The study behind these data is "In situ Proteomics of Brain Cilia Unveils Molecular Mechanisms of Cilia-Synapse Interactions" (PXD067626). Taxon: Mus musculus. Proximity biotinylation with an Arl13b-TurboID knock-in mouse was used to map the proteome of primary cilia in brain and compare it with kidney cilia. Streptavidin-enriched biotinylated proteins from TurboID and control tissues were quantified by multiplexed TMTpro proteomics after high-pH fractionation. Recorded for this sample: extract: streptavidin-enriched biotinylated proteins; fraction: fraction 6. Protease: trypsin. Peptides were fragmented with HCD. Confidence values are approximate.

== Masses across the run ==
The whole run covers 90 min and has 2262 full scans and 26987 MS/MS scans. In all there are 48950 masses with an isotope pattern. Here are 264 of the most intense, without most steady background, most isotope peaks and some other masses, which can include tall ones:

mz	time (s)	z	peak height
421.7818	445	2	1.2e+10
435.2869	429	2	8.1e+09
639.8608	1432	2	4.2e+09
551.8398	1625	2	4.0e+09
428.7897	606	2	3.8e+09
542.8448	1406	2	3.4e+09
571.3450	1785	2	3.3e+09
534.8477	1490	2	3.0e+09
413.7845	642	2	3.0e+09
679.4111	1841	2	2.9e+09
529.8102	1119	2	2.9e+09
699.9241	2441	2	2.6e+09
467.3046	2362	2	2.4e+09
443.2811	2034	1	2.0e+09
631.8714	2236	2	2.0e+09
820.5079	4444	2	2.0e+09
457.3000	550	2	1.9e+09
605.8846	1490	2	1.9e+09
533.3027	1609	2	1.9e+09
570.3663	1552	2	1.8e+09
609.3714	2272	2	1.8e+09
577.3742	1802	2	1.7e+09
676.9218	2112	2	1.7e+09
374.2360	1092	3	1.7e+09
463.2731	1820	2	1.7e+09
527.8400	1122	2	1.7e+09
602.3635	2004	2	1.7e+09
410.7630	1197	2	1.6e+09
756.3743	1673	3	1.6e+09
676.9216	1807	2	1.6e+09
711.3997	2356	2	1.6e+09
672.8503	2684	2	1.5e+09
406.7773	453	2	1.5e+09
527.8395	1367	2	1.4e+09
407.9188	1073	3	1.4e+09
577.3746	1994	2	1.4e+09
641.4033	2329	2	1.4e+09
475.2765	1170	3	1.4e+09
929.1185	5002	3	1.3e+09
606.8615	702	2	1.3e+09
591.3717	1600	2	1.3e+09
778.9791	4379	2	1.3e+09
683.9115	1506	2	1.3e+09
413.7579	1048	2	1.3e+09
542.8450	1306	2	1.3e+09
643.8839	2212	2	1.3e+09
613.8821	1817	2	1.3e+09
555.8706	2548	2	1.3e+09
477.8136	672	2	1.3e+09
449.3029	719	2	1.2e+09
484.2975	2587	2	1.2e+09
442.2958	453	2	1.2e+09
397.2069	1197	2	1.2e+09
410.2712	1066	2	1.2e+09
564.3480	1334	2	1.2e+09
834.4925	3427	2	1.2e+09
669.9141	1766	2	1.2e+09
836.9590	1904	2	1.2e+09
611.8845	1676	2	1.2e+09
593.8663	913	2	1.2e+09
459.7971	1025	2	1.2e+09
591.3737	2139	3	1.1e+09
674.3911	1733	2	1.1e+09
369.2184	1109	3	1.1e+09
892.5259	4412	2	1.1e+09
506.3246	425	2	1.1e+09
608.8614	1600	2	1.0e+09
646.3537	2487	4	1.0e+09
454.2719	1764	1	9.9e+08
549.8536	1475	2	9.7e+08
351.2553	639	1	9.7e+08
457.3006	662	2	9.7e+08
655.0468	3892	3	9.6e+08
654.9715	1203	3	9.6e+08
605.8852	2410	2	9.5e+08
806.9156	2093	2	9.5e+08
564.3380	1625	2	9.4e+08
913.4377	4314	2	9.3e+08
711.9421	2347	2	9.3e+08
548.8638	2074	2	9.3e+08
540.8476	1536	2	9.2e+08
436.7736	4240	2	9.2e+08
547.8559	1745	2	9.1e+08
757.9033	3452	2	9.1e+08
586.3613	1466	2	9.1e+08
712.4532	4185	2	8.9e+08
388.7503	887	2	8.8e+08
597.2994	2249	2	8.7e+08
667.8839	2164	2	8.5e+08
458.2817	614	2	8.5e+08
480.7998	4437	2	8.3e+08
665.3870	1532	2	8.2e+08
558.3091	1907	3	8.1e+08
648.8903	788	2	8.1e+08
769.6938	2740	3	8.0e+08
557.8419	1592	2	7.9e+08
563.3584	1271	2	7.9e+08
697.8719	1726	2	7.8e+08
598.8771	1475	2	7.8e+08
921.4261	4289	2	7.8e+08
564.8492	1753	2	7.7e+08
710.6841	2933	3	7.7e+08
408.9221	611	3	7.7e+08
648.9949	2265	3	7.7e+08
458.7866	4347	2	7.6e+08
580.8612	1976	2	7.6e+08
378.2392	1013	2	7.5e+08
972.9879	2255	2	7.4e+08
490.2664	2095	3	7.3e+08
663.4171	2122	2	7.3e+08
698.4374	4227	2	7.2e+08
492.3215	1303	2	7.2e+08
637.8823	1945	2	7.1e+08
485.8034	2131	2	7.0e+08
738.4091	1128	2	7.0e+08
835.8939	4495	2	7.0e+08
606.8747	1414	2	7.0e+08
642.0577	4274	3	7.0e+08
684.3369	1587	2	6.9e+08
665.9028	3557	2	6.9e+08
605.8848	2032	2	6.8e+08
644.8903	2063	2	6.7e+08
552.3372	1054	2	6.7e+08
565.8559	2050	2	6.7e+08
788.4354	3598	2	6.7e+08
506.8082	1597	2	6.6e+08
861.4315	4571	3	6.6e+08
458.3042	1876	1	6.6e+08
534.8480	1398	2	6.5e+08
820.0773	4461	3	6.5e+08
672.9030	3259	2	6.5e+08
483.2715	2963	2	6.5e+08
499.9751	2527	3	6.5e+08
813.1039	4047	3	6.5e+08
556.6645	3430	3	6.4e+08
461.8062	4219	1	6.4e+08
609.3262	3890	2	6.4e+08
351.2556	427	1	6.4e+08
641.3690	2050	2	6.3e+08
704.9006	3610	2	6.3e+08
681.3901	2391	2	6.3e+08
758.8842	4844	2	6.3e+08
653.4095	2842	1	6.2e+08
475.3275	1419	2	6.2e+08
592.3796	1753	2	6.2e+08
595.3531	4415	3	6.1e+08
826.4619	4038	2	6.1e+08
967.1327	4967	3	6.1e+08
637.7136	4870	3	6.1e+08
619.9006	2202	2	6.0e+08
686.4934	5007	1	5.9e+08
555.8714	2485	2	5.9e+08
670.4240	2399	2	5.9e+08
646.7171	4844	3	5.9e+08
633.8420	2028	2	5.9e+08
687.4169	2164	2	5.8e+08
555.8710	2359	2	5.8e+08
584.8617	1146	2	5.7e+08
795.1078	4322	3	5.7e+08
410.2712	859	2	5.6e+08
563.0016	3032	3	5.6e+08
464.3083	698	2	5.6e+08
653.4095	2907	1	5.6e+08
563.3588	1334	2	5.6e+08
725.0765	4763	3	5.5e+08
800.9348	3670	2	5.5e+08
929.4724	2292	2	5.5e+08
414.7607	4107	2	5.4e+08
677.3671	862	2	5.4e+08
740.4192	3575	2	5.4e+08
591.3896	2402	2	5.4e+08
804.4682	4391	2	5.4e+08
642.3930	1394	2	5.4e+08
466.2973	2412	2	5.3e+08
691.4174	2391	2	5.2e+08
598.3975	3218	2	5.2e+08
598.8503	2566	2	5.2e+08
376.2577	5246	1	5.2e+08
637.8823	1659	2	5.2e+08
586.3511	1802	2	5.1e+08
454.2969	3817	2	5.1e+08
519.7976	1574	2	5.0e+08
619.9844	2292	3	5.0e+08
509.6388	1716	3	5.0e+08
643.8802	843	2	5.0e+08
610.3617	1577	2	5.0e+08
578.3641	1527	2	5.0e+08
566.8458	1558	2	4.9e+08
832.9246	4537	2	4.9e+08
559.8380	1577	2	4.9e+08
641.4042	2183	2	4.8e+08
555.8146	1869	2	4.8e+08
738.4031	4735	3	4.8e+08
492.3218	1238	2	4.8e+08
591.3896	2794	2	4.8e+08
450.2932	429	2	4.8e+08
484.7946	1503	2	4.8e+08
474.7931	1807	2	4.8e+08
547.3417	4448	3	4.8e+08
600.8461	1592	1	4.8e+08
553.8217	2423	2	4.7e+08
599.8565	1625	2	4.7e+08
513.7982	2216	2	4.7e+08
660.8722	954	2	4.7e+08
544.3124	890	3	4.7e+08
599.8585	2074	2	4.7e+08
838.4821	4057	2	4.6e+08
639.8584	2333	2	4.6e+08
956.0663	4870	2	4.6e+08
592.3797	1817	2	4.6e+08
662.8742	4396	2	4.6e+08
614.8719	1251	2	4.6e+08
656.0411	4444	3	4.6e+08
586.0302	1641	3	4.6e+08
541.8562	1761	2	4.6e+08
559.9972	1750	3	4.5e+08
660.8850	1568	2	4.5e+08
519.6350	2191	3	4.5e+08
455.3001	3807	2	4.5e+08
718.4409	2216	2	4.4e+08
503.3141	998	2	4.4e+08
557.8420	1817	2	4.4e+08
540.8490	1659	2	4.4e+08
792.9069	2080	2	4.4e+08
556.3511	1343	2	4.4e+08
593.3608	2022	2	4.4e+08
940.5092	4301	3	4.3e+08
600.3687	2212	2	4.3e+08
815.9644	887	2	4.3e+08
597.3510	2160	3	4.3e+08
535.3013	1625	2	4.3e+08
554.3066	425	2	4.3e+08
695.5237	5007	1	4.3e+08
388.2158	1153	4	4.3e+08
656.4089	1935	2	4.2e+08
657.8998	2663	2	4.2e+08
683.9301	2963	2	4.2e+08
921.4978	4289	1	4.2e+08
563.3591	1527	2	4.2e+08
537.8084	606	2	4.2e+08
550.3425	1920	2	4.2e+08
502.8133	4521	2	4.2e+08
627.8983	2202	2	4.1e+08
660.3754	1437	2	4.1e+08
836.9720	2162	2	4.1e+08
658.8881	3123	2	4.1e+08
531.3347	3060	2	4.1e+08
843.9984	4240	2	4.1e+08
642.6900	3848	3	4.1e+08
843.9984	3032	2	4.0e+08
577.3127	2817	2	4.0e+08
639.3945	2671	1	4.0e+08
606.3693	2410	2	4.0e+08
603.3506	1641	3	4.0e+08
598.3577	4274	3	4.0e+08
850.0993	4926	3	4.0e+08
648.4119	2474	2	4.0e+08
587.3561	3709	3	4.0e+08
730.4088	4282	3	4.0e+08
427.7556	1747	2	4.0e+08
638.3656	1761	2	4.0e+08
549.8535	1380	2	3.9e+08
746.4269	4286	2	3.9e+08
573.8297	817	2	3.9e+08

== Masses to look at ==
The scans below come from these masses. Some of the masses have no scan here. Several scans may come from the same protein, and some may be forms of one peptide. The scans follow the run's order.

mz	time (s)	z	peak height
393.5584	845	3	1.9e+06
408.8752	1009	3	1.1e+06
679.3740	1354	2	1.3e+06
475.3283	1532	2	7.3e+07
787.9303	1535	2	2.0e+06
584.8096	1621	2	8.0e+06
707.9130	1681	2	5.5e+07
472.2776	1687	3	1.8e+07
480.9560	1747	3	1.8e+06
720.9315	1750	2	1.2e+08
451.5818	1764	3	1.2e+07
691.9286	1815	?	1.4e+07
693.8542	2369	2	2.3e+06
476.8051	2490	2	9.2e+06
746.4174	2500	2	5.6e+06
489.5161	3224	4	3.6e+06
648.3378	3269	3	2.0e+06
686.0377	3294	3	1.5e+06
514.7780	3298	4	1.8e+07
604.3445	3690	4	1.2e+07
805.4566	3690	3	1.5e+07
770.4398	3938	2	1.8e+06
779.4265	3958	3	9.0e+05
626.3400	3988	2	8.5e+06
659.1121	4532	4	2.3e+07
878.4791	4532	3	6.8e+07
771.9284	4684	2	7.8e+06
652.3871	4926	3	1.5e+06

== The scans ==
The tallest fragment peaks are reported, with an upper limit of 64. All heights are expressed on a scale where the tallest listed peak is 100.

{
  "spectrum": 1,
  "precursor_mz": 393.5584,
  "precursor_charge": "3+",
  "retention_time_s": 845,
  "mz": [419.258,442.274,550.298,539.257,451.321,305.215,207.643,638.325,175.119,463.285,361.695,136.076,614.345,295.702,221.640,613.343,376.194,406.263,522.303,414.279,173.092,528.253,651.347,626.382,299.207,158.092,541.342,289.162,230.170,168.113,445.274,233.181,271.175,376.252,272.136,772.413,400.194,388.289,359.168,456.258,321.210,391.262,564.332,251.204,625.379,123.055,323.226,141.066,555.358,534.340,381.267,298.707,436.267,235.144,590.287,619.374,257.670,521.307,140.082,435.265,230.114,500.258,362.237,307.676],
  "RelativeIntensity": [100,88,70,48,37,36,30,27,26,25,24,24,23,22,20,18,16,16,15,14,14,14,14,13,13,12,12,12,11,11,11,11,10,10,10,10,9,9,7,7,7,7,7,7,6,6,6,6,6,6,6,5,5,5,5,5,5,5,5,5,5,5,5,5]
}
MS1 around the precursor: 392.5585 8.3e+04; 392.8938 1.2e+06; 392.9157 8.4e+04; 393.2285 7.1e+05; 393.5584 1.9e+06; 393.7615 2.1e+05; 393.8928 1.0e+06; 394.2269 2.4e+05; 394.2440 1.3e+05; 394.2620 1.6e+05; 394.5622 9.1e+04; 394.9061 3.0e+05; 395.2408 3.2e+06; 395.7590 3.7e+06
Top hit: (tmtpro)-HVVYSGGR (confidence 98%)
Fragment assignments: [(442.274, "b1"), (539.257, "y5"), (305.215, "intact tag"), (638.325, "y6"), (175.119, "y1"), (136.076, "imm. Y"), (221.640, "b1(2+)"), (376.194, "y4"), (414.279, "a1"), (158.092, "y1-NH3"), (541.342, "b2"), (289.162, "y3"), (271.175, "b2(2+)"), (272.136, "y3-NH3"), (359.168, "y4-NH3")]

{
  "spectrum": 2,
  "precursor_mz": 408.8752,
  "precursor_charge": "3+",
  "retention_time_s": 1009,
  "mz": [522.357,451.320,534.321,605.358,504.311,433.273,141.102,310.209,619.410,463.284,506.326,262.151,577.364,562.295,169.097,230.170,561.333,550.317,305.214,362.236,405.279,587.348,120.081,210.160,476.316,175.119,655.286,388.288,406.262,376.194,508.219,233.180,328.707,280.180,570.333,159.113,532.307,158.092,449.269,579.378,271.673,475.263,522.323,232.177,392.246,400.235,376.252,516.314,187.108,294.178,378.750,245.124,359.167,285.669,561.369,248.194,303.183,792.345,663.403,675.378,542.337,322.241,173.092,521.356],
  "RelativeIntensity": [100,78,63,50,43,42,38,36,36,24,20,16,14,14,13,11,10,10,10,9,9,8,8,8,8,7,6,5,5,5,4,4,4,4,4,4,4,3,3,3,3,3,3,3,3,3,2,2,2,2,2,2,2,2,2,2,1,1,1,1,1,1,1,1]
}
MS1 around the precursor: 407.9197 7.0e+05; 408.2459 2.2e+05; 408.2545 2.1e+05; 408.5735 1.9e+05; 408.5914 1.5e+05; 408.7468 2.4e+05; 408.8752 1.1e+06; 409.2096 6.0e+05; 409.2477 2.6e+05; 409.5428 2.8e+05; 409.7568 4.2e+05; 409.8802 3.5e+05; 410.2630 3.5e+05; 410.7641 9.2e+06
Top hit: (tmtpro)-QHFMDSR (confidence 90%)
Fragment assignments: [(433.273, "b1"), (262.151, "y2"), (305.214, "intact tag"), (405.279, "a1"), (120.081, "imm. F"), (175.119, "y1"), (655.286, "y5"), (508.219, "y4"), (570.333, "b2"), (158.092, "y1-NH3"), (245.124, "y2-NH3"), (359.167, "y3-H2O"), (285.669, "b2(2+)"), (792.345, "y6"), (542.337, "a2")]

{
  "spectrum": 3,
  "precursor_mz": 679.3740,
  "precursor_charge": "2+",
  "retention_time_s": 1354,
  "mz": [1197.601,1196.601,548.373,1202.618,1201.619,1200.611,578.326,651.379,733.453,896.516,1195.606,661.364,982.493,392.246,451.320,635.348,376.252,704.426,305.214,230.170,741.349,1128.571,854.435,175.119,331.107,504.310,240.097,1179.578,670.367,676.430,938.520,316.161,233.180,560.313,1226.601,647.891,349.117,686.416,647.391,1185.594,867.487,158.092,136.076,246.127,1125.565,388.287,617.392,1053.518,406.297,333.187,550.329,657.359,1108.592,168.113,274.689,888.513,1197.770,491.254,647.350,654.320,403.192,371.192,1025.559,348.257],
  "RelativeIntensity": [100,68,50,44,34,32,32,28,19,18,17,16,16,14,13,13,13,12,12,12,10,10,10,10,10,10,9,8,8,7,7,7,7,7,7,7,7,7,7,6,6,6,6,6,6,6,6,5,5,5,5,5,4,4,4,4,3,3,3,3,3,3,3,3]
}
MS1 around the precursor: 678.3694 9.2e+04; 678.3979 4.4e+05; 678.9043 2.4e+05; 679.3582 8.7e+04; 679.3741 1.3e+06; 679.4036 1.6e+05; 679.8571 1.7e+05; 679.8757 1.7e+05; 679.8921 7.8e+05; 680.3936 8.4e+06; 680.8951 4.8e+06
Top hit: (tmtpro)-AQLSYASTGR (confidence 99%)
Fragment assignments: [(982.493, "y9"), (376.252, "b1"), (704.426, "b4"), (305.214, "intact tag"), (741.349, "y7"), (854.435, "y8"), (175.119, "y1"), (504.310, "b2"), (670.367, "precursor-H2O(2+)"), (676.430, "a4"), (938.520, "b6"), (316.161, "y3-NH3"), (686.416, "b4-H2O"), (867.487, "b5"), (158.092, "y1-NH3"), (136.076, "imm. Y"), (617.392, "b3"), (333.187, "y3"), (1108.592, "b8-H2O"), (491.254, "y5"), (654.320, "y6"), (403.192, "y4-NH3"), (1025.559, "b7"), (348.257, "a1")]

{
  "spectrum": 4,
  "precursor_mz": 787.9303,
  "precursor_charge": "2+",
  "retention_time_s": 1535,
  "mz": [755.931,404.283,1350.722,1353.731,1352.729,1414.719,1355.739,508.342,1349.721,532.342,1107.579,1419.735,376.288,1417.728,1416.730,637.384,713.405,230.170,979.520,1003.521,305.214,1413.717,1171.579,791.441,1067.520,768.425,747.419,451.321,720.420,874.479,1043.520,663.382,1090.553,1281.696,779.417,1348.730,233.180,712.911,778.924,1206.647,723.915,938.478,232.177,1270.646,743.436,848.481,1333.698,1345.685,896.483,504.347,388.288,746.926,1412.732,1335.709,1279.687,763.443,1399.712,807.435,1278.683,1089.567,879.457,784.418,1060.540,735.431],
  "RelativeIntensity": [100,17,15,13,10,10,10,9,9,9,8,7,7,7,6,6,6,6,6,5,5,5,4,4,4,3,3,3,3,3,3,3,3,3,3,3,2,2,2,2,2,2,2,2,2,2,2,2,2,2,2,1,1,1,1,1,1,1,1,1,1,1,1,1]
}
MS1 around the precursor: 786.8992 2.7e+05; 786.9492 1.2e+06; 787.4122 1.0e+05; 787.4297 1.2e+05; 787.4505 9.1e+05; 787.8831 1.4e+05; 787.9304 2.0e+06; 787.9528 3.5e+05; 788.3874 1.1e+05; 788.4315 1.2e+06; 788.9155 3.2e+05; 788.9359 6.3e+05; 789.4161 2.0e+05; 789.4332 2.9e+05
Top hit: (tmtpro)-VQM(ox)QMEGK(tmtpro) (confidence 90%); else (tmtpro)-VQMQM(ox)EGK(tmtpro) (confidence 10%)
Fragment assignments for the first candidate: [(755.931, "precursor-CH4SO(2+)"), (404.283, "b1"), (508.342, "y2"), (532.342, "b2"), (1107.579, "y7-CH4SO"), (376.288, "a1"), (637.384, "y3"), (979.520, "y6-CH4SO"), (1003.521, "b6-CH4SO"), (305.214, "intact tag"), (1171.579, "y7"), (1067.520, "b6"), (768.425, "y4"), (451.321, "y1"), (874.479, "b5-CH4SO"), (1043.520, "y6"), (779.417, "precursor-NH3(2+)"), (778.924, "precursor-H2O(2+)"), (938.478, "b5"), (743.436, "b4-CH4SO"), (896.483, "y5"), (504.347, "a2"), (807.435, "b4"), (879.457, "y5-NH3"), (1060.540, "b7-CH4SO")]

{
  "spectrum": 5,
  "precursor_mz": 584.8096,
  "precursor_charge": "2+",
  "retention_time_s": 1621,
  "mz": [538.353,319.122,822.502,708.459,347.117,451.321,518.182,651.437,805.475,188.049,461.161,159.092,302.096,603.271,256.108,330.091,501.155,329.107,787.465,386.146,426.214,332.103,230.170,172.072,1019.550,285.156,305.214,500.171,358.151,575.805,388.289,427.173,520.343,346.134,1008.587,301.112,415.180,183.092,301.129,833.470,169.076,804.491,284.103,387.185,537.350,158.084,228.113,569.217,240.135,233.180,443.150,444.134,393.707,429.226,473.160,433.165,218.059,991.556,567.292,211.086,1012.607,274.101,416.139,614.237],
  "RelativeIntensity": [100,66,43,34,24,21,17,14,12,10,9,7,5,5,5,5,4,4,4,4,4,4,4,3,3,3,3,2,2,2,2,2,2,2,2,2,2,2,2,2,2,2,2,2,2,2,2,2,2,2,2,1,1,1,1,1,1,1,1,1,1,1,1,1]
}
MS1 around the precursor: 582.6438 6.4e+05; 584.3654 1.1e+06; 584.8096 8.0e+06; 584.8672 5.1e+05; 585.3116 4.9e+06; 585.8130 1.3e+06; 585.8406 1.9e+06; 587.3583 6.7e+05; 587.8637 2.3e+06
Top hit: C(cam)WNGISK(tmtpro) (confidence 99%)
Fragment assignments: [(538.353, "y2"), (319.122, "a2"), (822.502, "y5"), (708.459, "y4"), (347.117, "b2"), (451.321, "y1"), (518.182, "b4"), (651.437, "y3"), (805.475, "y5-NH3"), (461.161, "b3"), (159.092, "imm. W"), (501.155, "b4-NH3"), (329.107, "b2-H2O"), (172.072, "internal NG"), (285.156, "internal NGI"), (305.214, "intact tag"), (500.171, "b4-H2O"), (358.151, "internal WNG"), (575.805, "precursor-H2O(2+)"), (520.343, "y2-H2O"), (1008.587, "y6"), (301.129, "internal WN"), (804.491, "y5-H2O"), (443.150, "b3-H2O"), (444.134, "b3-NH3"), (433.165, "a3"), (991.556, "y6-NH3"), (614.237, "b5-NH3")]

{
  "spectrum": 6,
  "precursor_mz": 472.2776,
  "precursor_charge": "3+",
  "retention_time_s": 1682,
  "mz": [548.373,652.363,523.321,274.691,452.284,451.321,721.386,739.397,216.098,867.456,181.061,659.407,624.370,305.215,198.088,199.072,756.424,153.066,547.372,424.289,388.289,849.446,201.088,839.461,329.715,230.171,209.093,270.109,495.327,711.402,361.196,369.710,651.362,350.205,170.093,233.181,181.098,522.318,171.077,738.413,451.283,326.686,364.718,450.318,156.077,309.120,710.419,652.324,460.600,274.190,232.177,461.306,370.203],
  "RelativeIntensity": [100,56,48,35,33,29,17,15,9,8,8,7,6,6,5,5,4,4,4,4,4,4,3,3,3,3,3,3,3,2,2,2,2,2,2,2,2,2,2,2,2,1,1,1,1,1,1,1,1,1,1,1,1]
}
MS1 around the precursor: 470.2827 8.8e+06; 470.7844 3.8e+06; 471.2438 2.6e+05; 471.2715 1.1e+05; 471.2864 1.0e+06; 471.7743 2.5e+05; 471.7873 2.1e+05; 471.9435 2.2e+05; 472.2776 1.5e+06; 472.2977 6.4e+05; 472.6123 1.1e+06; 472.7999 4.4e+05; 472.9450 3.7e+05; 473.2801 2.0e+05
Top hit: (tmtpro)-FAESQPK(tmtpro) (confidence 99%)
Fragment assignments: [(548.373, "y2"), (652.363, "b3"), (523.321, "b2"), (274.691, "y2(2+)"), (452.284, "b1"), (451.321, "y1"), (721.386, "b4-H2O"), (739.397, "b4"), (216.098, "internal SQ"), (867.456, "b5"), (659.407, "y3-NH3"), (624.370, "a3"), (305.215, "intact tag"), (198.088, "internal SQ-H2O"), (424.289, "a1"), (849.446, "b5-H2O"), (201.088, "internal AE"), (839.461, "a5"), (495.327, "a2"), (711.402, "a4")]

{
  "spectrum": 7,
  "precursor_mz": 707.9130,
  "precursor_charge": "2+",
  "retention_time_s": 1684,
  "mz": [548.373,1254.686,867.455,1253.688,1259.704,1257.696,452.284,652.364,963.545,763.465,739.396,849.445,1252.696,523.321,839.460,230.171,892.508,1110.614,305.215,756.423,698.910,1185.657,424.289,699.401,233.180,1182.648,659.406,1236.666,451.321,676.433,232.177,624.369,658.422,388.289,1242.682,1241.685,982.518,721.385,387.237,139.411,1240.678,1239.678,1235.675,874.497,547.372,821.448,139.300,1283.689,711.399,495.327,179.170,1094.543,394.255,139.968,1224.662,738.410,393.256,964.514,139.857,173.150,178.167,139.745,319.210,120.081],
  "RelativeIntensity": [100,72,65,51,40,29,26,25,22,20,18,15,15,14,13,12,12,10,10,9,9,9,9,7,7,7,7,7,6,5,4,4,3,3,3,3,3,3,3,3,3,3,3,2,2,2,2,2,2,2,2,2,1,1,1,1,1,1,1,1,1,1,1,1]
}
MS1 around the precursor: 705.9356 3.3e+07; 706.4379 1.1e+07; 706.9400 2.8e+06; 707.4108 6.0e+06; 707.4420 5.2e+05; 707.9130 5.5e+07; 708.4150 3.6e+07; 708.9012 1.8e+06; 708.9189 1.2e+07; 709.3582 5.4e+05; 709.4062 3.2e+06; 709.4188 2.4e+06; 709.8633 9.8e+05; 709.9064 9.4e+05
The same neutral mass as scan 6, at another charge and at about the same time. Recurring here: that scan's b1, b2, b3, b4, b5, y1 and y2.
Top hit: (tmtpro)-FAESQPK(tmtpro) (confidence 99%)
Fragment assignments: [(548.373, "y2"), (867.455, "b5"), (452.284, "b1"), (652.364, "b3"), (963.545, "y6"), (763.465, "y4"), (739.396, "b4"), (849.445, "b5-H2O"), (523.321, "b2"), (839.460, "a5"), (892.508, "y5"), (305.215, "intact tag"), (698.910, "precursor-H2O(2+)"), (424.289, "a1"), (699.401, "precursor-NH3(2+)"), (659.406, "y3-NH3"), (451.321, "y1"), (676.433, "y3"), (624.369, "a3"), (658.422, "y3-H2O"), (721.385, "b4-H2O"), (874.497, "y5-H2O"), (711.399, "a4"), (495.327, "a2"), (964.514, "b6"), (120.081, "imm. F")]

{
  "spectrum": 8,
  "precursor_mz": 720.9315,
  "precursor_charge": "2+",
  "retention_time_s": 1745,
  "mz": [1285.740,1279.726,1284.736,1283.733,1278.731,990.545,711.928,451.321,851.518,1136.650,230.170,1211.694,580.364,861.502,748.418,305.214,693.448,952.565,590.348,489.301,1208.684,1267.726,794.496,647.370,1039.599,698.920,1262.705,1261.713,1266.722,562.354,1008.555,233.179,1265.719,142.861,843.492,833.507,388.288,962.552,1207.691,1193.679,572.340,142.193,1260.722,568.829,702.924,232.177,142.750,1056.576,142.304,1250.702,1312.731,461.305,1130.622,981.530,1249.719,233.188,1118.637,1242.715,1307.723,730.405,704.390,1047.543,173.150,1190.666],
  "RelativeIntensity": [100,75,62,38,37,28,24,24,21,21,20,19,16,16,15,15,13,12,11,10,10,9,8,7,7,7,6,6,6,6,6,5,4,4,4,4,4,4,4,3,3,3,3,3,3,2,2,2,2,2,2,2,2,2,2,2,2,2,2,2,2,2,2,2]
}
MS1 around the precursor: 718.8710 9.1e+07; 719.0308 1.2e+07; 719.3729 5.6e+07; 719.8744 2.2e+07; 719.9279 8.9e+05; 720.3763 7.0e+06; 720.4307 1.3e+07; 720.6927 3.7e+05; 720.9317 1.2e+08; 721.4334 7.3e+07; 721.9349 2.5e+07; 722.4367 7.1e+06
Top hit: (tmtpro)-PSTGTLEK(tmtpro) (confidence 99%)
Fragment assignments: [(990.545, "b7"), (711.928, "precursor-H2O(2+)"), (451.321, "y1"), (851.518, "y5"), (580.364, "y2"), (861.502, "b6"), (748.418, "b5"), (305.214, "intact tag"), (693.448, "y3"), (952.565, "y6"), (590.348, "b3"), (489.301, "b2"), (794.496, "y4"), (647.370, "b4"), (1039.599, "y7"), (562.354, "a3"), (843.492, "b6-H2O"), (833.507, "y5-H2O"), (962.552, "a7"), (572.340, "b3-H2O"), (461.305, "a2"), (730.405, "b5-H2O")]

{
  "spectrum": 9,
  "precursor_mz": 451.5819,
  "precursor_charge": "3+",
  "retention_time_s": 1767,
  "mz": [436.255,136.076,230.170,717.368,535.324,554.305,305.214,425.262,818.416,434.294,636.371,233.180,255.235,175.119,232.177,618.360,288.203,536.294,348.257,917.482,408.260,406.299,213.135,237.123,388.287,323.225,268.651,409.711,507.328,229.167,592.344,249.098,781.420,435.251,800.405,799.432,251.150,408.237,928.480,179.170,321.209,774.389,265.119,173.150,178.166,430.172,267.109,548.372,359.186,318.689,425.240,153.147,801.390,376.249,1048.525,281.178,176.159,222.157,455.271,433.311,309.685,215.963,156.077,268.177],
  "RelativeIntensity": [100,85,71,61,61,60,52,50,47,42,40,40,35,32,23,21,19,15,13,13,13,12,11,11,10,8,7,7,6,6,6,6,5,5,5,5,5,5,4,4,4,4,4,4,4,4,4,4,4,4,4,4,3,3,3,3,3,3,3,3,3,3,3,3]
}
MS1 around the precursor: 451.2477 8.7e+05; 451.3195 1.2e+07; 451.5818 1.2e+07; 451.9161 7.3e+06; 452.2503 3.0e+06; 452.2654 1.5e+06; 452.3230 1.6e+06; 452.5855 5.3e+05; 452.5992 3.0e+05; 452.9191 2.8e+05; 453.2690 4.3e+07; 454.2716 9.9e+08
Top hit: (tmtpro)-MVTYEHLR (confidence 99%)
Fragment assignments: [(436.255, "b1"), (136.076, "imm. Y"), (717.368, "y5"), (535.324, "b2"), (554.305, "y4"), (305.214, "intact tag"), (425.262, "y3"), (818.416, "y6"), (636.371, "b3"), (175.119, "y1"), (618.360, "b3-H2O"), (288.203, "y2"), (536.294, "y4-H2O"), (917.482, "y7"), (408.260, "a1"), (213.135, "y3(2+)"), (237.123, "internal TY-CO"), (268.651, "y4-H2O(2+)"), (409.711, "y6(2+)"), (507.328, "a2"), (249.098, "internal EH-H2O"), (781.420, "b4-H2O"), (800.405, "y6-H2O"), (799.432, "b4"), (251.150, "internal HL"), (408.237, "y3-NH3"), (928.480, "b5"), (265.119, "internal TY"), (430.172, "internal YEH"), (267.109, "internal EH"), (359.186, "y5(2+)"), (801.390, "y6-NH3")]

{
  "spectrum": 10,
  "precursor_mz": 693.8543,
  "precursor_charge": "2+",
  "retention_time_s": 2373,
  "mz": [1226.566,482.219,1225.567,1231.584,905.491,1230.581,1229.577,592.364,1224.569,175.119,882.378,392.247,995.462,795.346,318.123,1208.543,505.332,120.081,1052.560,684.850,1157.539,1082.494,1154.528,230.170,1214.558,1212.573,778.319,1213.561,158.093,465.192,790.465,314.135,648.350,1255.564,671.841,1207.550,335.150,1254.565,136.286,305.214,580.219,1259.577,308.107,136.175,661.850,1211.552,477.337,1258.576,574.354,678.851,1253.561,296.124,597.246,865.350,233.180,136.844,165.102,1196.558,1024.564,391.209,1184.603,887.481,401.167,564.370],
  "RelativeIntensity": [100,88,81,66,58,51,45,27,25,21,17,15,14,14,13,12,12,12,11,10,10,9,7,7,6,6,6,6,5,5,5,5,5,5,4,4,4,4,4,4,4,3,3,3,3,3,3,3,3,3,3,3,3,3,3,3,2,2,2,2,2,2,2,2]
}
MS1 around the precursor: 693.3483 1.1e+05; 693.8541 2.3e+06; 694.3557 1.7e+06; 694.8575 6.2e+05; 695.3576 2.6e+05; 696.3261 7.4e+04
Top hit: (tmtpro)-SISPTDFC(cam)R (confidence 99%)
Fragment assignments: [(482.219, "y3"), (905.491, "b6"), (592.364, "b3"), (175.119, "y1"), (882.378, "y7"), (392.247, "b1"), (995.462, "y8"), (795.346, "y6"), (318.123, "y2-NH3"), (505.332, "b2"), (120.081, "imm. F"), (1052.560, "b7"), (684.850, "precursor-H2O(2+)"), (778.319, "y6-NH3"), (158.093, "y1-NH3"), (465.192, "y3-NH3"), (790.465, "b5"), (314.135, "internal PTD"), (335.150, "y2"), (305.214, "intact tag"), (580.219, "y4-NH3"), (308.107, "internal FC(cam)"), (477.337, "a2"), (574.354, "b3-H2O"), (296.124, "internal PTD-H2O"), (597.246, "y4"), (865.350, "y7-NH3"), (1024.564, "a7"), (887.481, "b6-H2O"), (401.167, "internal SPTD"), (564.370, "a3")]

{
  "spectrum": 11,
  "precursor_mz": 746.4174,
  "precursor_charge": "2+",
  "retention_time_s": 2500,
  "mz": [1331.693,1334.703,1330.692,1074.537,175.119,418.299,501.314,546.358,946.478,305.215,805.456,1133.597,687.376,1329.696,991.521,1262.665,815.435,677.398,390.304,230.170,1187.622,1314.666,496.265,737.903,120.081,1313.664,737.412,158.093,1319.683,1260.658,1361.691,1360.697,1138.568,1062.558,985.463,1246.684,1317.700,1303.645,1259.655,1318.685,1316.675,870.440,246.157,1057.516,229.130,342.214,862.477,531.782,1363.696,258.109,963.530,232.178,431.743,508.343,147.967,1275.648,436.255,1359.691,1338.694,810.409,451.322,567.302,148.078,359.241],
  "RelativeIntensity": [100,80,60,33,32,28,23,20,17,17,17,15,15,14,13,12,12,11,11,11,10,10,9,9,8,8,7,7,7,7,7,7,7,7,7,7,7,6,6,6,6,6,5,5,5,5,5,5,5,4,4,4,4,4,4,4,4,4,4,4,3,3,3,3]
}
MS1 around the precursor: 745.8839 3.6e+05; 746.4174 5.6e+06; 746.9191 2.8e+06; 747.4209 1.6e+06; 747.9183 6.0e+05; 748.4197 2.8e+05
Top hit: (tmtpro)-LQMQGEAALAR (confidence 50%); else (tmtpro)-LQMQGEAAIAR (confidence 50%)
Fragment assignments for the first candidate: [(1074.537, "y10"), (175.119, "y1"), (418.299, "b1"), (501.314, "y5"), (546.358, "b2"), (946.478, "y9"), (305.215, "intact tag"), (805.456, "b4"), (1133.597, "b8"), (687.376, "y7"), (991.521, "b6"), (815.435, "y8"), (677.398, "b3"), (390.304, "a1"), (737.903, "precursor-NH3(2+)"), (737.412, "precursor-H2O(2+)"), (158.093, "y1-NH3"), (1062.558, "b7"), (1246.684, "b9"), (246.157, "y2"), (1057.516, "y10-NH3"), (229.130, "y2-NH3"), (342.214, "y3-NH3"), (862.477, "b5"), (258.109, "internal GEA"), (963.530, "a6"), (359.241, "y3")]

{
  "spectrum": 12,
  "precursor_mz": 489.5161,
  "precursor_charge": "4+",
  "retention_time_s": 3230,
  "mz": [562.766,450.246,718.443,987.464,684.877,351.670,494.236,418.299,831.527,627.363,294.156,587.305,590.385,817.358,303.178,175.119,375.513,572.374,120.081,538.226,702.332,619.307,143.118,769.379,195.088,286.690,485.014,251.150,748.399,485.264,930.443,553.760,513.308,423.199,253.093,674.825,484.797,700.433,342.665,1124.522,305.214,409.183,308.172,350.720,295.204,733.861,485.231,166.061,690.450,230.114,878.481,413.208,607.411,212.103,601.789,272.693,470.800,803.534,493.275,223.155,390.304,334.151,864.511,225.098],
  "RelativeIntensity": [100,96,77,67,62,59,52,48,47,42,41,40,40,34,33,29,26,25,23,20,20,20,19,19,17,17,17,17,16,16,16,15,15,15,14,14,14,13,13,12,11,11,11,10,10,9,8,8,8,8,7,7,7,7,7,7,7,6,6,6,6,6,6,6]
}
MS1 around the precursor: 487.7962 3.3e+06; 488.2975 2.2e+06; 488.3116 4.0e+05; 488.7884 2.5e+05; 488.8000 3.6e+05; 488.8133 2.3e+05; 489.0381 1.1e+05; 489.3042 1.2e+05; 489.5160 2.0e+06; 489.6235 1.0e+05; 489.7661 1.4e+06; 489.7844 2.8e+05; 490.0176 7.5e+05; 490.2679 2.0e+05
Top hit: (tmtpro)-LATQLHGIDDHFQR (confidence 99%)
Fragment assignments: [(562.766, "y9(2+)"), (450.246, "y3"), (718.443, "b4"), (987.464, "y8"), (684.877, "b10(2+)"), (351.670, "y5(2+)"), (494.236, "y8(2+)"), (418.299, "b1"), (831.527, "b5"), (627.363, "b9(2+)"), (294.156, "y4(2+)"), (587.305, "y4"), (590.385, "b3"), (817.358, "y6"), (303.178, "y2"), (175.119, "y1"), (375.513, "y9(3+)"), (572.374, "b3-H2O"), (120.081, "imm. F"), (702.332, "y5"), (619.307, "y10(2+)"), (769.379, "y13(2+)"), (195.088, "internal HG"), (485.014, "precursor-H2O(4+)"), (251.150, "internal LH"), (485.264, "precursor-NH3(4+)"), (930.443, "y7"), (553.760, "y9-H2O(2+)"), (513.308, "b7(2+)"), (423.199, "internal HGID"), (253.093, "internal DH"), (674.825, "y11-NH3(2+)"), (484.797, "b6(2+)"), (700.433, "b4-H2O"), (342.665, "y5-H2O(2+)"), (1124.522, "y9"), (305.214, "intact tag"), (409.183, "y6(2+)"), (308.172, "internal LHG"), (733.861, "y12(2+)"), (485.231, "y8-H2O(2+)"), (690.450, "a4"), (230.114, "internal TQ"), (413.208, "y10(3+)"), (212.103, "internal TQ-H2O"), (803.534, "a5"), (223.155, "internal LH-CO"), (390.304, "a1"), (225.098, "internal DH-CO")]

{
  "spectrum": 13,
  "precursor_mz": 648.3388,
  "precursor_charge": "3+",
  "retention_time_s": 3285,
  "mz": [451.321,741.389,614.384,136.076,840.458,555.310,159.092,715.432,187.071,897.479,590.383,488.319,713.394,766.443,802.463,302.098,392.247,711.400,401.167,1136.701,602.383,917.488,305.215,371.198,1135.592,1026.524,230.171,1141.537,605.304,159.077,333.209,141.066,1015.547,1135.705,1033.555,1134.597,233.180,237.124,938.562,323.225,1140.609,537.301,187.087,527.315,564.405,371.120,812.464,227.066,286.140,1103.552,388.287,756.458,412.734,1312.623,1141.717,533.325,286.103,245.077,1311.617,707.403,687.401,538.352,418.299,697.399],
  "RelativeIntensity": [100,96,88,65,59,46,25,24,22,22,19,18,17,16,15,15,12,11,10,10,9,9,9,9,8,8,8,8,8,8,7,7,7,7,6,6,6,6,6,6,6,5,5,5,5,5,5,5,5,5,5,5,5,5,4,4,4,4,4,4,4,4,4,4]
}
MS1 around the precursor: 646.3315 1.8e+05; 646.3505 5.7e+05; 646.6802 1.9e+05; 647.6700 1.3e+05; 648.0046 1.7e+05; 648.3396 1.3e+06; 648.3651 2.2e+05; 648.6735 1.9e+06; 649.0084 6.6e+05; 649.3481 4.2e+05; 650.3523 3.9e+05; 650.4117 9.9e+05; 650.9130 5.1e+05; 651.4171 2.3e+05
Top hit: (tmtpro)-SYWVGEDSTYK(tmtpro) (confidence 99%)
Fragment assignments: [(451.321, "y1"), (741.389, "b3"), (614.384, "y2"), (136.076, "imm. Y"), (840.458, "b4"), (555.310, "b2"), (159.092, "imm. W"), (715.432, "y3"), (187.071, "internal GE"), (897.479, "b5"), (713.394, "a3"), (802.463, "y4"), (302.098, "internal GED"), (392.247, "b1"), (401.167, "internal VGED"), (917.488, "y5"), (305.215, "intact tag"), (1026.524, "b6"), (159.077, "internal GE-CO"), (537.301, "b2-H2O"), (527.315, "a2"), (812.464, "a4"), (227.066, "internal ED-H2O"), (286.140, "internal VGE"), (1103.552, "y7"), (1312.623, "b9-H2O iso1"), (245.077, "internal ED"), (1311.617, "b9-H2O")]

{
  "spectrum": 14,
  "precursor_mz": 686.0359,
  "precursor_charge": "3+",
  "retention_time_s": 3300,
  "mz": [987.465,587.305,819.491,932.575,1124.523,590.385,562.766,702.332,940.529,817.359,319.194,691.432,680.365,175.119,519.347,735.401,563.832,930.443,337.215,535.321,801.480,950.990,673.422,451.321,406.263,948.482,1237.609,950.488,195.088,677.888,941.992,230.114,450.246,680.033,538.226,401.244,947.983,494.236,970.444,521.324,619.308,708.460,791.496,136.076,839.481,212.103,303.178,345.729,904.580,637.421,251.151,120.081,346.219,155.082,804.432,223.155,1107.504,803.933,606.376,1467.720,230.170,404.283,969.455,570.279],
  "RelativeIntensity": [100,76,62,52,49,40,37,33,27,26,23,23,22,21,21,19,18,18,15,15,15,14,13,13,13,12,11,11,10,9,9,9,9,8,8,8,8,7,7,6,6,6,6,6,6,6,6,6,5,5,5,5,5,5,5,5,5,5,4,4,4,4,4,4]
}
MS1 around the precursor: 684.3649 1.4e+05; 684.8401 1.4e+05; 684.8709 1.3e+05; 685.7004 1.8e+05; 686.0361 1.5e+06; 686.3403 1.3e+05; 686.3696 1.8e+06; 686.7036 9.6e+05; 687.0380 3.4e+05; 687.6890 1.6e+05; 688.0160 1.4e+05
Relative to scan 12, this peptide measures about 101.05 Da heavier. The peaks in common include scan 12's y5, y6, y7, y8, y8(2+), y9, y9(2+) and y10(2+). Shifted by that mass, divided by the ion's charge: that scan's b1 to 519.347 (b2 here), b3 to 691.432 (b4 here), b4 to 819.491 (b5 here), b5 to 932.575 (b6 here), b6(2+) to 535.321 (b7(2+) here).
Top hit: (tmtpro)-TLATQLHGIDDHFQR (confidence 99%)
Fragment assignments: [(987.465, "y8"), (587.305, "y4"), (819.491, "b5"), (932.575, "b6"), (1124.523, "y9"), (590.385, "b3"), (562.766, "y9(2+)"), (702.332, "y5"), (817.359, "y6"), (691.432, "b4"), (680.365, "precursor-NH3(3+)"), (175.119, "y1"), (519.347, "b2"), (735.401, "b11(2+)"), (563.832, "b8(2+)"), (930.443, "y7"), (535.321, "b7(2+)"), (801.480, "b5-H2O"), (673.422, "b4-H2O"), (406.263, "b1"), (1237.609, "y10"), (195.088, "internal HG"), (677.888, "b10(2+)"), (230.114, "internal TQ"), (450.246, "y3"), (680.033, "precursor-H2O(3+)"), (494.236, "y8(2+)"), (970.444, "y8-NH3"), (619.308, "y10(2+)"), (791.496, "a5"), (212.103, "internal TQ-H2O"), (303.178, "y2"), (904.580, "a6"), (251.151, "internal LH"), (120.081, "imm. F"), (804.432, "b12(2+) iso1"), (223.155, "internal LH-CO"), (1107.504, "y9-NH3"), (803.933, "b12(2+)"), (969.455, "y8-H2O"), (570.279, "y4-NH3")]

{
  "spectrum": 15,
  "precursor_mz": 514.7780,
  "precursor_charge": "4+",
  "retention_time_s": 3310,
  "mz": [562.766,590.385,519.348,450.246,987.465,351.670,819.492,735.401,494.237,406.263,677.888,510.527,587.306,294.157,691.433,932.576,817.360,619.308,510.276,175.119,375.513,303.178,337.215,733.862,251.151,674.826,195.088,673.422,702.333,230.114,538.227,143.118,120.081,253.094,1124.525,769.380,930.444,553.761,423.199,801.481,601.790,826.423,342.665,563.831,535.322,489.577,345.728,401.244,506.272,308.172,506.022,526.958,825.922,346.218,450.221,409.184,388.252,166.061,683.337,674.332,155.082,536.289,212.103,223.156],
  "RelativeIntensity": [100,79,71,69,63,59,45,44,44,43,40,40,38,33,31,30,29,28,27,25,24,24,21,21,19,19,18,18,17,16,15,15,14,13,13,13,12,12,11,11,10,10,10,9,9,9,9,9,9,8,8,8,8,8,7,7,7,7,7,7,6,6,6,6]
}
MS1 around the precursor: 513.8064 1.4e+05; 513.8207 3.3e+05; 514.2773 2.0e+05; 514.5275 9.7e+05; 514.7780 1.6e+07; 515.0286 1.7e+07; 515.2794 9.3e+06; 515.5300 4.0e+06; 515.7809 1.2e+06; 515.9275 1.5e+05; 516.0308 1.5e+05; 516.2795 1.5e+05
Same neutral mass as scan 14, at another charge and at about the same time. Shared peaks include scan 14's y5, y6, y7, y8, y8(2+), y9, y9(2+) and y10(2+).
Top hit: (tmtpro)-TLATQLHGIDDHFQR (confidence 99%)
Fragment assignments: [(562.766, "y9(2+)"), (590.385, "b3"), (519.348, "b2"), (450.246, "y3"), (987.465, "y8"), (351.670, "y5(2+)"), (819.492, "b5"), (735.401, "b11(2+)"), (494.237, "y8(2+)"), (406.263, "b1"), (677.888, "b10(2+)"), (510.527, "precursor-NH3(4+)"), (587.306, "y4"), (294.157, "y4(2+)"), (691.433, "b4"), (932.576, "b6"), (817.360, "y6"), (619.308, "y10(2+)"), (510.276, "precursor-H2O(4+)"), (175.119, "y1"), (375.513, "y9(3+)"), (303.178, "y2"), (733.862, "y12(2+)"), (251.151, "internal LH"), (674.826, "y11-NH3(2+)"), (195.088, "internal HG"), (673.422, "b4-H2O"), (702.333, "y5"), (230.114, "internal TQ"), (120.081, "imm. F"), (253.094, "internal DH"), (1124.525, "y9"), (769.380, "y13(2+)"), (930.444, "y7"), (553.761, "y9-H2O(2+)"), (423.199, "internal HGID"), (801.481, "b5-H2O"), (826.423, "y14(2+) iso1"), (342.665, "y5-H2O(2+)"), (563.831, "b8(2+)"), (535.322, "b7(2+)"), (489.577, "y12(3+)"), (308.172, "internal LHG"), (825.922, "y14(2+)"), (409.184, "y6(2+)"), (683.337, "y11(2+)"), (674.332, "y11-H2O(2+)"), (536.289, "b12(3+)"), (212.103, "internal TQ-H2O"), (223.156, "internal LH-CO")]

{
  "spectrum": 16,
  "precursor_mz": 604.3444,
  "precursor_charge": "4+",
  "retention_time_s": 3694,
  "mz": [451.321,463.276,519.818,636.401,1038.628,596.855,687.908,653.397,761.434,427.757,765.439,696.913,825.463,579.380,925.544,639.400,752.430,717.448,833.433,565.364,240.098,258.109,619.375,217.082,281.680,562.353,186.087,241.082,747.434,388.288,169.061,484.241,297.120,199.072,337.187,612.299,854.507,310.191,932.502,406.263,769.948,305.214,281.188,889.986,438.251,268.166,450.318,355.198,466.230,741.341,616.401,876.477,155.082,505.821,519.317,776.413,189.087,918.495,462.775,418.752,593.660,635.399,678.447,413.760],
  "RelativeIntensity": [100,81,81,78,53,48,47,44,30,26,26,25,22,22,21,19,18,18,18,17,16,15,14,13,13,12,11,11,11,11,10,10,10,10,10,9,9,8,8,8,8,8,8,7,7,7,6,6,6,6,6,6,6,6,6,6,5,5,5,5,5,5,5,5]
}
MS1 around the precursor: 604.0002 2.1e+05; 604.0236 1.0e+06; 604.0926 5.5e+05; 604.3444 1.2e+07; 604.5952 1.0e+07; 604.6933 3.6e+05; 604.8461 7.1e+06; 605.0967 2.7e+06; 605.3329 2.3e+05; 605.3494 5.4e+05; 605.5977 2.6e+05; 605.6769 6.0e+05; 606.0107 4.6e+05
Top hit: (tmtpro)-TPLTHALPGLSEQEGQK(tmtpro) (confidence 99%)
Fragment assignments: [(451.321, "y1"), (463.276, "b6(2+)"), (519.818, "b7(2+)"), (636.401, "y3"), (1038.628, "b7"), (596.855, "b9(2+)"), (687.908, "b11-H2O(2+)"), (653.397, "b10(2+)"), (761.434, "b12(2+)"), (427.757, "b5(2+)"), (765.439, "y4"), (696.913, "b11(2+)"), (825.463, "b13(2+)"), (579.380, "y2"), (925.544, "b6"), (752.430, "b12-H2O(2+)"), (717.448, "b4"), (240.098, "internal EQ-H2O"), (258.109, "internal EQ"), (619.375, "y3-NH3"), (217.082, "internal SE"), (281.680, "y2-NH3(2+)"), (562.353, "y2-NH3"), (186.087, "internal GQ"), (747.434, "y4-H2O"), (484.241, "internal PGLSE"), (199.072, "internal SE-H2O"), (612.299, "internal PGLSEQ"), (854.507, "b5"), (310.191, "y3-NH3(2+)"), (406.263, "b1"), (305.214, "intact tag"), (889.986, "b14(2+)"), (438.251, "y5-H2O(2+)"), (268.166, "internal LPG"), (355.198, "internal PGLS"), (616.401, "b3"), (876.477, "y5-NH3"), (155.082, "internal PG"), (189.087, "internal SE-CO"), (918.495, "b15(2+)"), (418.752, "b5-H2O(2+)")]

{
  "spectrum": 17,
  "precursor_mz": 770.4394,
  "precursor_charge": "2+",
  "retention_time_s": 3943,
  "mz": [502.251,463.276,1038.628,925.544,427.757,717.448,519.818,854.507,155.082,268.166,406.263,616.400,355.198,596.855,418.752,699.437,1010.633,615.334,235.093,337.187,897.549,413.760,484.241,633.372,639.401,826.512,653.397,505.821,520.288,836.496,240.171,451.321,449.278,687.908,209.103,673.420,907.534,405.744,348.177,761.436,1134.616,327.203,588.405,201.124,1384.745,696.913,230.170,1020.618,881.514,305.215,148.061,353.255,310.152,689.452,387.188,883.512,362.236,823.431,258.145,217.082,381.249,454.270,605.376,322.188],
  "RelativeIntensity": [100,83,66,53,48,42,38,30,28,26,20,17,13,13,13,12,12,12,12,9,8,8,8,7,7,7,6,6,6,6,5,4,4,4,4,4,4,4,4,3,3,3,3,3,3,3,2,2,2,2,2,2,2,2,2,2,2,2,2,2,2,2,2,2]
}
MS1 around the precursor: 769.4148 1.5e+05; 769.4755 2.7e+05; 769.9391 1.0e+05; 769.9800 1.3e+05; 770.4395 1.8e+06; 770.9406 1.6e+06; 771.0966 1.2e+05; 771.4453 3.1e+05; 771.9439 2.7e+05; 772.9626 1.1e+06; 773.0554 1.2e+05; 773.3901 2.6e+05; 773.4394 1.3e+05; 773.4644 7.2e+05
Against scan 16, the neutral mass is about 874.48 Da lighter. The peaks in common include that scan's b5, b6, b6(2+), b7, b7(2+), b9(2+), b10(2+) and b11(2+).
Top hit: (tmtpro)-TPLTHALPGLSE (confidence 99%)
Fragment assignments: [(502.251, "y5"), (463.276, "b6(2+)"), (1038.628, "b7"), (925.544, "b6"), (717.448, "b4"), (519.818, "b7(2+)"), (854.507, "b5"), (155.082, "internal PG"), (268.166, "internal LPG"), (406.263, "b1"), (616.400, "b3"), (355.198, "internal PGLS"), (596.855, "b9(2+)"), (699.437, "b4-H2O"), (1010.633, "a7"), (615.334, "y6"), (235.093, "y2"), (897.549, "a6"), (484.241, "y5-H2O"), (633.372, "internal PLTHAL"), (826.512, "a5"), (653.397, "b10(2+)"), (520.288, "internal PLTHA"), (836.496, "b5-H2O"), (687.908, "b11-H2O(2+)"), (209.103, "internal HA"), (907.534, "b6-H2O"), (348.177, "y3"), (761.436, "precursor-H2O(2+)"), (1134.616, "y11"), (588.405, "a3"), (201.124, "internal LS"), (696.913, "b11(2+)"), (1020.618, "b7-H2O"), (305.215, "intact tag"), (148.061, "y1"), (310.152, "internal THA"), (689.452, "a4"), (387.188, "y4-H2O"), (823.431, "y8"), (258.145, "internal GLS"), (217.082, "y2-H2O"), (381.249, "internal LPGL"), (454.270, "b6-H2O(2+)"), (322.188, "internal HAL")]

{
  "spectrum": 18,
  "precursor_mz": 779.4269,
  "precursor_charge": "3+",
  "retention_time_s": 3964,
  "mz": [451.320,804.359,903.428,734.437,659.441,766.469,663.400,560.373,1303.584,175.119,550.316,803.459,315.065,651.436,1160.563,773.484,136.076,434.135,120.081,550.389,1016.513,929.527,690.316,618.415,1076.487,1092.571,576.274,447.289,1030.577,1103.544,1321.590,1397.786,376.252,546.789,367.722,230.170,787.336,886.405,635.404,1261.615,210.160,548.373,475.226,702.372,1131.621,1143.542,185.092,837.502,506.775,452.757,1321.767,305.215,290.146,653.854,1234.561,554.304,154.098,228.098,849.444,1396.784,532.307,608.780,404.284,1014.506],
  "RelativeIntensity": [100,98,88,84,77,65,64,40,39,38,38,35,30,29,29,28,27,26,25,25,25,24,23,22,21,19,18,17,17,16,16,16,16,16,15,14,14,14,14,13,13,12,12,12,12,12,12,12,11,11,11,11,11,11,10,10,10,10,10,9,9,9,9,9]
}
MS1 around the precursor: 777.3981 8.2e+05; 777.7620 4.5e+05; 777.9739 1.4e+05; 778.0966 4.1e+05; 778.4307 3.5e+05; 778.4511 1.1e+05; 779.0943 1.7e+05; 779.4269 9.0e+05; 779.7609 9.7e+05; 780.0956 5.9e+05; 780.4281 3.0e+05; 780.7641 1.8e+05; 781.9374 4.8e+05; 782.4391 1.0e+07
Top hit: (tmtpro)-AALVNM(ox)GDLTTYDTVK(tmtpro) (confidence 99%)
Fragment assignments: [(451.320, "y1"), (659.441, "b4"), (766.469, "y4"), (560.373, "b3"), (651.436, "y3"), (773.484, "b5"), (136.076, "imm. Y"), (434.135, "internal NM(ox)GD"), (550.389, "y2"), (929.527, "y5"), (1092.571, "b8"), (447.289, "b2"), (1030.577, "y6"), (376.252, "b1"), (1131.621, "y7"), (305.215, "intact tag")]

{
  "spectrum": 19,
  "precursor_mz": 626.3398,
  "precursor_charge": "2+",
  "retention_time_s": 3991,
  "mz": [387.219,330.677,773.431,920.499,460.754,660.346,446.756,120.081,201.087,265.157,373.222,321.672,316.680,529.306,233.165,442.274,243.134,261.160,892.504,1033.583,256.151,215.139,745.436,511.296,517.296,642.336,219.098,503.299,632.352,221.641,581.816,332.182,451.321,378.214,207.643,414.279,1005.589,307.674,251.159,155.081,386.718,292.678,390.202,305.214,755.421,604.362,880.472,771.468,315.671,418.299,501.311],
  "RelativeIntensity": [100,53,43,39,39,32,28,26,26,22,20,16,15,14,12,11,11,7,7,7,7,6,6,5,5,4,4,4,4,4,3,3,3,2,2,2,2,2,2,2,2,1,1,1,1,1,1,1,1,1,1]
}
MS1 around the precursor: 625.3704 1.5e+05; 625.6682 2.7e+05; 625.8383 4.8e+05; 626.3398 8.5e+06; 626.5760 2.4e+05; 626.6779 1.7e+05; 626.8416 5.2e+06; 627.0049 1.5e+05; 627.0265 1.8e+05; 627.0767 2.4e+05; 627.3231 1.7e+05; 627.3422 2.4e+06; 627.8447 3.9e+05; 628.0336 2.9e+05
Top hit: (tmtpro)-HSMLFIEA (confidence 99%)
Fragment assignments: [(387.219, "b4(2+)"), (773.431, "b4"), (920.499, "b5"), (460.754, "b5(2+)"), (660.346, "b3"), (120.081, "imm. F"), (201.087, "y2-H2O"), (529.306, "b2"), (233.165, "internal LF-CO"), (442.274, "b1"), (243.134, "internal IE"), (261.160, "internal LF"), (892.504, "a5"), (1033.583, "b6"), (215.139, "internal IE-CO"), (745.436, "a4"), (511.296, "b2-H2O"), (517.296, "b6(2+)"), (642.336, "b3-H2O"), (219.098, "y2"), (632.352, "a3"), (581.816, "b7(2+)"), (332.182, "y3"), (378.214, "b4-H2O(2+)"), (414.279, "a1"), (1005.589, "a6"), (390.202, "internal FIE"), (305.214, "intact tag"), (755.421, "b4-H2O"), (501.311, "a2")]

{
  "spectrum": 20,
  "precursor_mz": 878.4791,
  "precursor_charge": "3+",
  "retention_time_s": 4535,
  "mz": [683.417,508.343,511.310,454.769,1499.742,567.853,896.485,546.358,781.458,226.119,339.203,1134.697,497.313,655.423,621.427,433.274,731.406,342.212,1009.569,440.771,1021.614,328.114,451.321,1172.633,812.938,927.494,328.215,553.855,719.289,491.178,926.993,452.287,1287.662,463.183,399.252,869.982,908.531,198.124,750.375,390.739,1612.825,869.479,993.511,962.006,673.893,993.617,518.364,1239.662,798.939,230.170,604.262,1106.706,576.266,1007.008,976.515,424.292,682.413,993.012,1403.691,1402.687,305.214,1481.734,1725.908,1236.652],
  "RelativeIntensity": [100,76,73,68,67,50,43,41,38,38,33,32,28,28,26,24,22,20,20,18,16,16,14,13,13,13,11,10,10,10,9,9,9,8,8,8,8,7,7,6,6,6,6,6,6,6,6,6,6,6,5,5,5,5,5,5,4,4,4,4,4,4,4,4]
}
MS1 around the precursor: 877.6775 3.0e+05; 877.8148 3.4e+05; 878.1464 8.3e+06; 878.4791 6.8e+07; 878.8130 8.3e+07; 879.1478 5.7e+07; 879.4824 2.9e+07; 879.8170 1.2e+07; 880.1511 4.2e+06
Top hit: (tmtpro)-QLHPQLLPDDYLDC(cam)LGK(tmtpro) (confidence 99%)
Fragment assignments: [(683.417, "b3"), (508.343, "y2"), (511.310, "b6(2+)"), (454.769, "b5(2+)"), (1499.742, "y10"), (567.853, "b7(2+)"), (896.485, "y5"), (546.358, "b2"), (781.458, "y4"), (226.119, "internal PQ"), (339.203, "internal PQL"), (1134.697, "b7"), (655.423, "a3"), (621.427, "y3"), (433.274, "b1"), (731.406, "b10(2+)"), (342.212, "b3(2+)"), (1009.569, "y6"), (1021.614, "b6"), (328.114, "internal PDD"), (451.321, "y1"), (1172.633, "y7"), (812.938, "b11(2+)"), (927.494, "y13(2+)"), (719.289, "internal PDDYLD"), (491.178, "internal PDDY"), (926.993, "b13(2+)"), (452.287, "internal PQLL"), (1287.662, "y8"), (869.982, "b12(2+) iso1"), (908.531, "b5"), (198.124, "internal PQ-CO"), (750.375, "y10(2+)"), (390.739, "b4(2+)"), (1612.825, "y11"), (869.479, "b12(2+)"), (673.893, "b9(2+)"), (993.617, "a6"), (518.364, "a2"), (604.262, "internal PDDYL"), (1106.706, "a7"), (1007.008, "b14(2+)"), (1403.691, "y9 iso1"), (1402.687, "y9"), (305.214, "intact tag"), (1481.734, "y10-H2O"), (1725.908, "y12")]

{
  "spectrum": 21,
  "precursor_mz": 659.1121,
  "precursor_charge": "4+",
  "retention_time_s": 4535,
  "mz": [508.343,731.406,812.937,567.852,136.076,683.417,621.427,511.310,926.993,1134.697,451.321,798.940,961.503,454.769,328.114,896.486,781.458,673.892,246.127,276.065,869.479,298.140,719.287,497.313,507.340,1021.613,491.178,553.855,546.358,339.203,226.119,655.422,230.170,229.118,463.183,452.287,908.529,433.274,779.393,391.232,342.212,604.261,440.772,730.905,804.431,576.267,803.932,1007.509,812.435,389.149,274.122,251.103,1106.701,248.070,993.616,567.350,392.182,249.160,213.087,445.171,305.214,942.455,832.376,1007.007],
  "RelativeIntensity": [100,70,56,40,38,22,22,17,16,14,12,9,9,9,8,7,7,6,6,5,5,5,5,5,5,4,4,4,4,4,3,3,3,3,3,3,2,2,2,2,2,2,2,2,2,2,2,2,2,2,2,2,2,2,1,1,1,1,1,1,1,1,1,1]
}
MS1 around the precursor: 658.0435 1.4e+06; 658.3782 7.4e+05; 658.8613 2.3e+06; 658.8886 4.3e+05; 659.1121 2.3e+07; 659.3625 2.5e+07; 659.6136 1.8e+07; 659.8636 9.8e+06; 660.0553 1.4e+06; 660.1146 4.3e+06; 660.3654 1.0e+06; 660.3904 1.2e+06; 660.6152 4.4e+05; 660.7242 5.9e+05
The same neutral mass as scan 20, in a different charge state and at about the same time. Shared peaks include scan 20's b12(2+), b13(2+), b14(2+), y1, y2, y3, y4 and y5.
Top hit: (tmtpro)-QLHPQLLPDDYLDC(cam)LGK(tmtpro) (confidence 99%)
Fragment assignments: [(508.343, "y2"), (731.406, "b10(2+)"), (812.937, "b11(2+)"), (567.852, "b7(2+)"), (136.076, "imm. Y"), (683.417, "b3"), (621.427, "y3"), (511.310, "b6(2+)"), (926.993, "b13(2+)"), (1134.697, "b7"), (451.321, "y1"), (454.769, "b5(2+)"), (328.114, "internal PDD"), (896.486, "y5"), (781.458, "y4"), (673.892, "b9(2+)"), (246.127, "internal C(cam)L-CO"), (276.065, "internal DC(cam)"), (869.479, "b12(2+)"), (719.287, "internal PDDYLD"), (1021.613, "b6"), (491.178, "internal PDDY"), (546.358, "b2"), (339.203, "internal PQL"), (226.119, "internal PQ"), (655.422, "a3"), (229.118, "internal LD"), (452.287, "internal PQLL"), (908.529, "b5"), (433.274, "b1"), (391.232, "y4(2+)"), (342.212, "b3(2+)"), (604.261, "internal PDDYL"), (804.431, "b11-NH3(2+)"), (803.932, "b11-H2O(2+)"), (1007.509, "b14(2+) iso1"), (389.149, "internal LDC(cam)"), (274.122, "internal C(cam)L"), (1106.701, "a7"), (248.070, "internal DC(cam)-CO"), (993.616, "a6"), (392.182, "internal DYL"), (213.087, "internal PD"), (305.214, "intact tag"), (1007.007, "b14(2+)")]

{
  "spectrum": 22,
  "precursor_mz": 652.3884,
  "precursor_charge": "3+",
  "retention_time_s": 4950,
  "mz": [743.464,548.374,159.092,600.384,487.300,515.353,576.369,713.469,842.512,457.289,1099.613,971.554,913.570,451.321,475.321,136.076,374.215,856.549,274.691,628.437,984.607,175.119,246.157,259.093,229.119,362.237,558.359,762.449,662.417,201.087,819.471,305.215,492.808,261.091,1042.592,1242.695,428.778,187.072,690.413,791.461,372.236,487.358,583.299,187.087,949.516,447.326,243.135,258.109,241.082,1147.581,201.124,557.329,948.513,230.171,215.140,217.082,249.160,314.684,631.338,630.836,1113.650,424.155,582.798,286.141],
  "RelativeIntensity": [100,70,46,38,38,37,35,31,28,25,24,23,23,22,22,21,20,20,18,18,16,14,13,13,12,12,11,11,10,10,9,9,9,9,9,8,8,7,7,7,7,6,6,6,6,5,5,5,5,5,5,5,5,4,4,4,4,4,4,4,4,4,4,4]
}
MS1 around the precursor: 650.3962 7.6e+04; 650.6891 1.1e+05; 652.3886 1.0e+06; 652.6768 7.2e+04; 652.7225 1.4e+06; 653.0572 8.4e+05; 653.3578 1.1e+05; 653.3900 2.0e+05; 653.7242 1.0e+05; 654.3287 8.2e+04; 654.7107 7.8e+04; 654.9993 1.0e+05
Top hit: (tmtpro)-PILDLGAEELILQAR (confidence 99%)
Fragment assignments: [(743.464, "b4"), (600.384, "y5"), (487.300, "y4"), (515.353, "b2"), (713.469, "y6"), (842.512, "y7"), (1099.613, "y10"), (971.554, "y8"), (913.570, "b6"), (374.215, "y3"), (856.549, "b5"), (628.437, "b3"), (984.607, "b7"), (175.119, "y1"), (246.157, "y2"), (259.093, "internal EE"), (229.119, "internal LD"), (201.087, "internal AE"), (305.215, "intact tag"), (1042.592, "y9"), (1242.695, "b9"), (487.358, "a2"), (243.135, "internal EL"), (258.109, "internal GAE"), (241.082, "internal EE-H2O"), (201.124, "internal LD-CO"), (215.140, "internal EL-CO"), (1113.650, "b8"), (286.141, "internal DLG")]

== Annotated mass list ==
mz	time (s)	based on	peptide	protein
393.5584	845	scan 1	(tmtpro)-HVVYSGGR	Slc25a27
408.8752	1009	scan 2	(tmtpro)-QHFMDSR	Rhot1
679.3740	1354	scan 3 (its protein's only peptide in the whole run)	(tmtpro)-AQLSYASTGR	Exoc4 (rests on one peptide)
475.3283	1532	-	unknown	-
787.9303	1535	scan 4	(tmtpro)-VQM(ox)QMEGK(tmtpro) (site uncertain)	Slc25a27
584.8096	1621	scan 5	C(cam)WNGISK(tmtpro)	Gpc1
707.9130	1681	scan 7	(tmtpro)-FAESQPK(tmtpro)	Eef1g
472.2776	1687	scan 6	(tmtpro)-FAESQPK(tmtpro)	Eef1g
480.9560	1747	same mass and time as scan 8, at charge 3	(tmtpro)-PSTGTLEK(tmtpro)	Gpc1
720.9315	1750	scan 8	(tmtpro)-PSTGTLEK(tmtpro)	Gpc1
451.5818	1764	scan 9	(tmtpro)-MVTYEHLR	Slc25a27
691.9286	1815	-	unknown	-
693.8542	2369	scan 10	(tmtpro)-SISPTDFC(cam)R	Rhot1
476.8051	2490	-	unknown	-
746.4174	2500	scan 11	(tmtpro)-LQMQGEAALAR (I or L uncertain)	Slc25a27
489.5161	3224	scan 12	(tmtpro)-LATQLHGIDDHFQR	Gpc1
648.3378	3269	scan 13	(tmtpro)-SYWVGEDSTYK(tmtpro)	Rpl15
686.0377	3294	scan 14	(tmtpro)-TLATQLHGIDDHFQR	Gpc1
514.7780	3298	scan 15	(tmtpro)-TLATQLHGIDDHFQR	Gpc1
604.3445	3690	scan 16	(tmtpro)-TPLTHALPGLSEQEGQK(tmtpro)	Gpc1
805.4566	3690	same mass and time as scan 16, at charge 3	(tmtpro)-TPLTHALPGLSEQEGQK(tmtpro)	Gpc1
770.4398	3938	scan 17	(tmtpro)-TPLTHALPGLSE	Gpc1
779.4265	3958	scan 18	(tmtpro)-AALVNM(ox)GDLTTYDTVK(tmtpro)	Slc25a27
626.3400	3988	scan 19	(tmtpro)-HSMLFIEA	Rab18
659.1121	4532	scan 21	(tmtpro)-QLHPQLLPDDYLDC(cam)LGK(tmtpro)	Gpc1
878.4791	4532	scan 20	(tmtpro)-QLHPQLLPDDYLDC(cam)LGK(tmtpro)	Gpc1
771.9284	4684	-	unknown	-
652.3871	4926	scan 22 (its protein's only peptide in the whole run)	(tmtpro)-PILDLGAEELILQAR	Armc6 (rests on one peptide)

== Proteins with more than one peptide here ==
- Scans 1, 4, 9, 11 and 18: 5 peptides of Mitochondrial uncoupling protein 4 (Slc25a27, Q9D6D0). These scans cover residues 46-56, 97-112, 152-159 and 199-214 of its 322 residues.
- Scans 2 and 10: 2 peptides of Mitochondrial Rho GTPase 1 (Rhot1, Q8BG51). These scans cover residues 526-532 and 552-560 of its 631 residues.
- Scans 5, 8, 12, 14, 15, 16, 17, 20 and 21: 7 peptides of Glypican-1 (Gpc1, Q9QZF2). These scans cover residues 99-113, 177-193, 369-376, 414-420 and 511-527 of its 557 residues.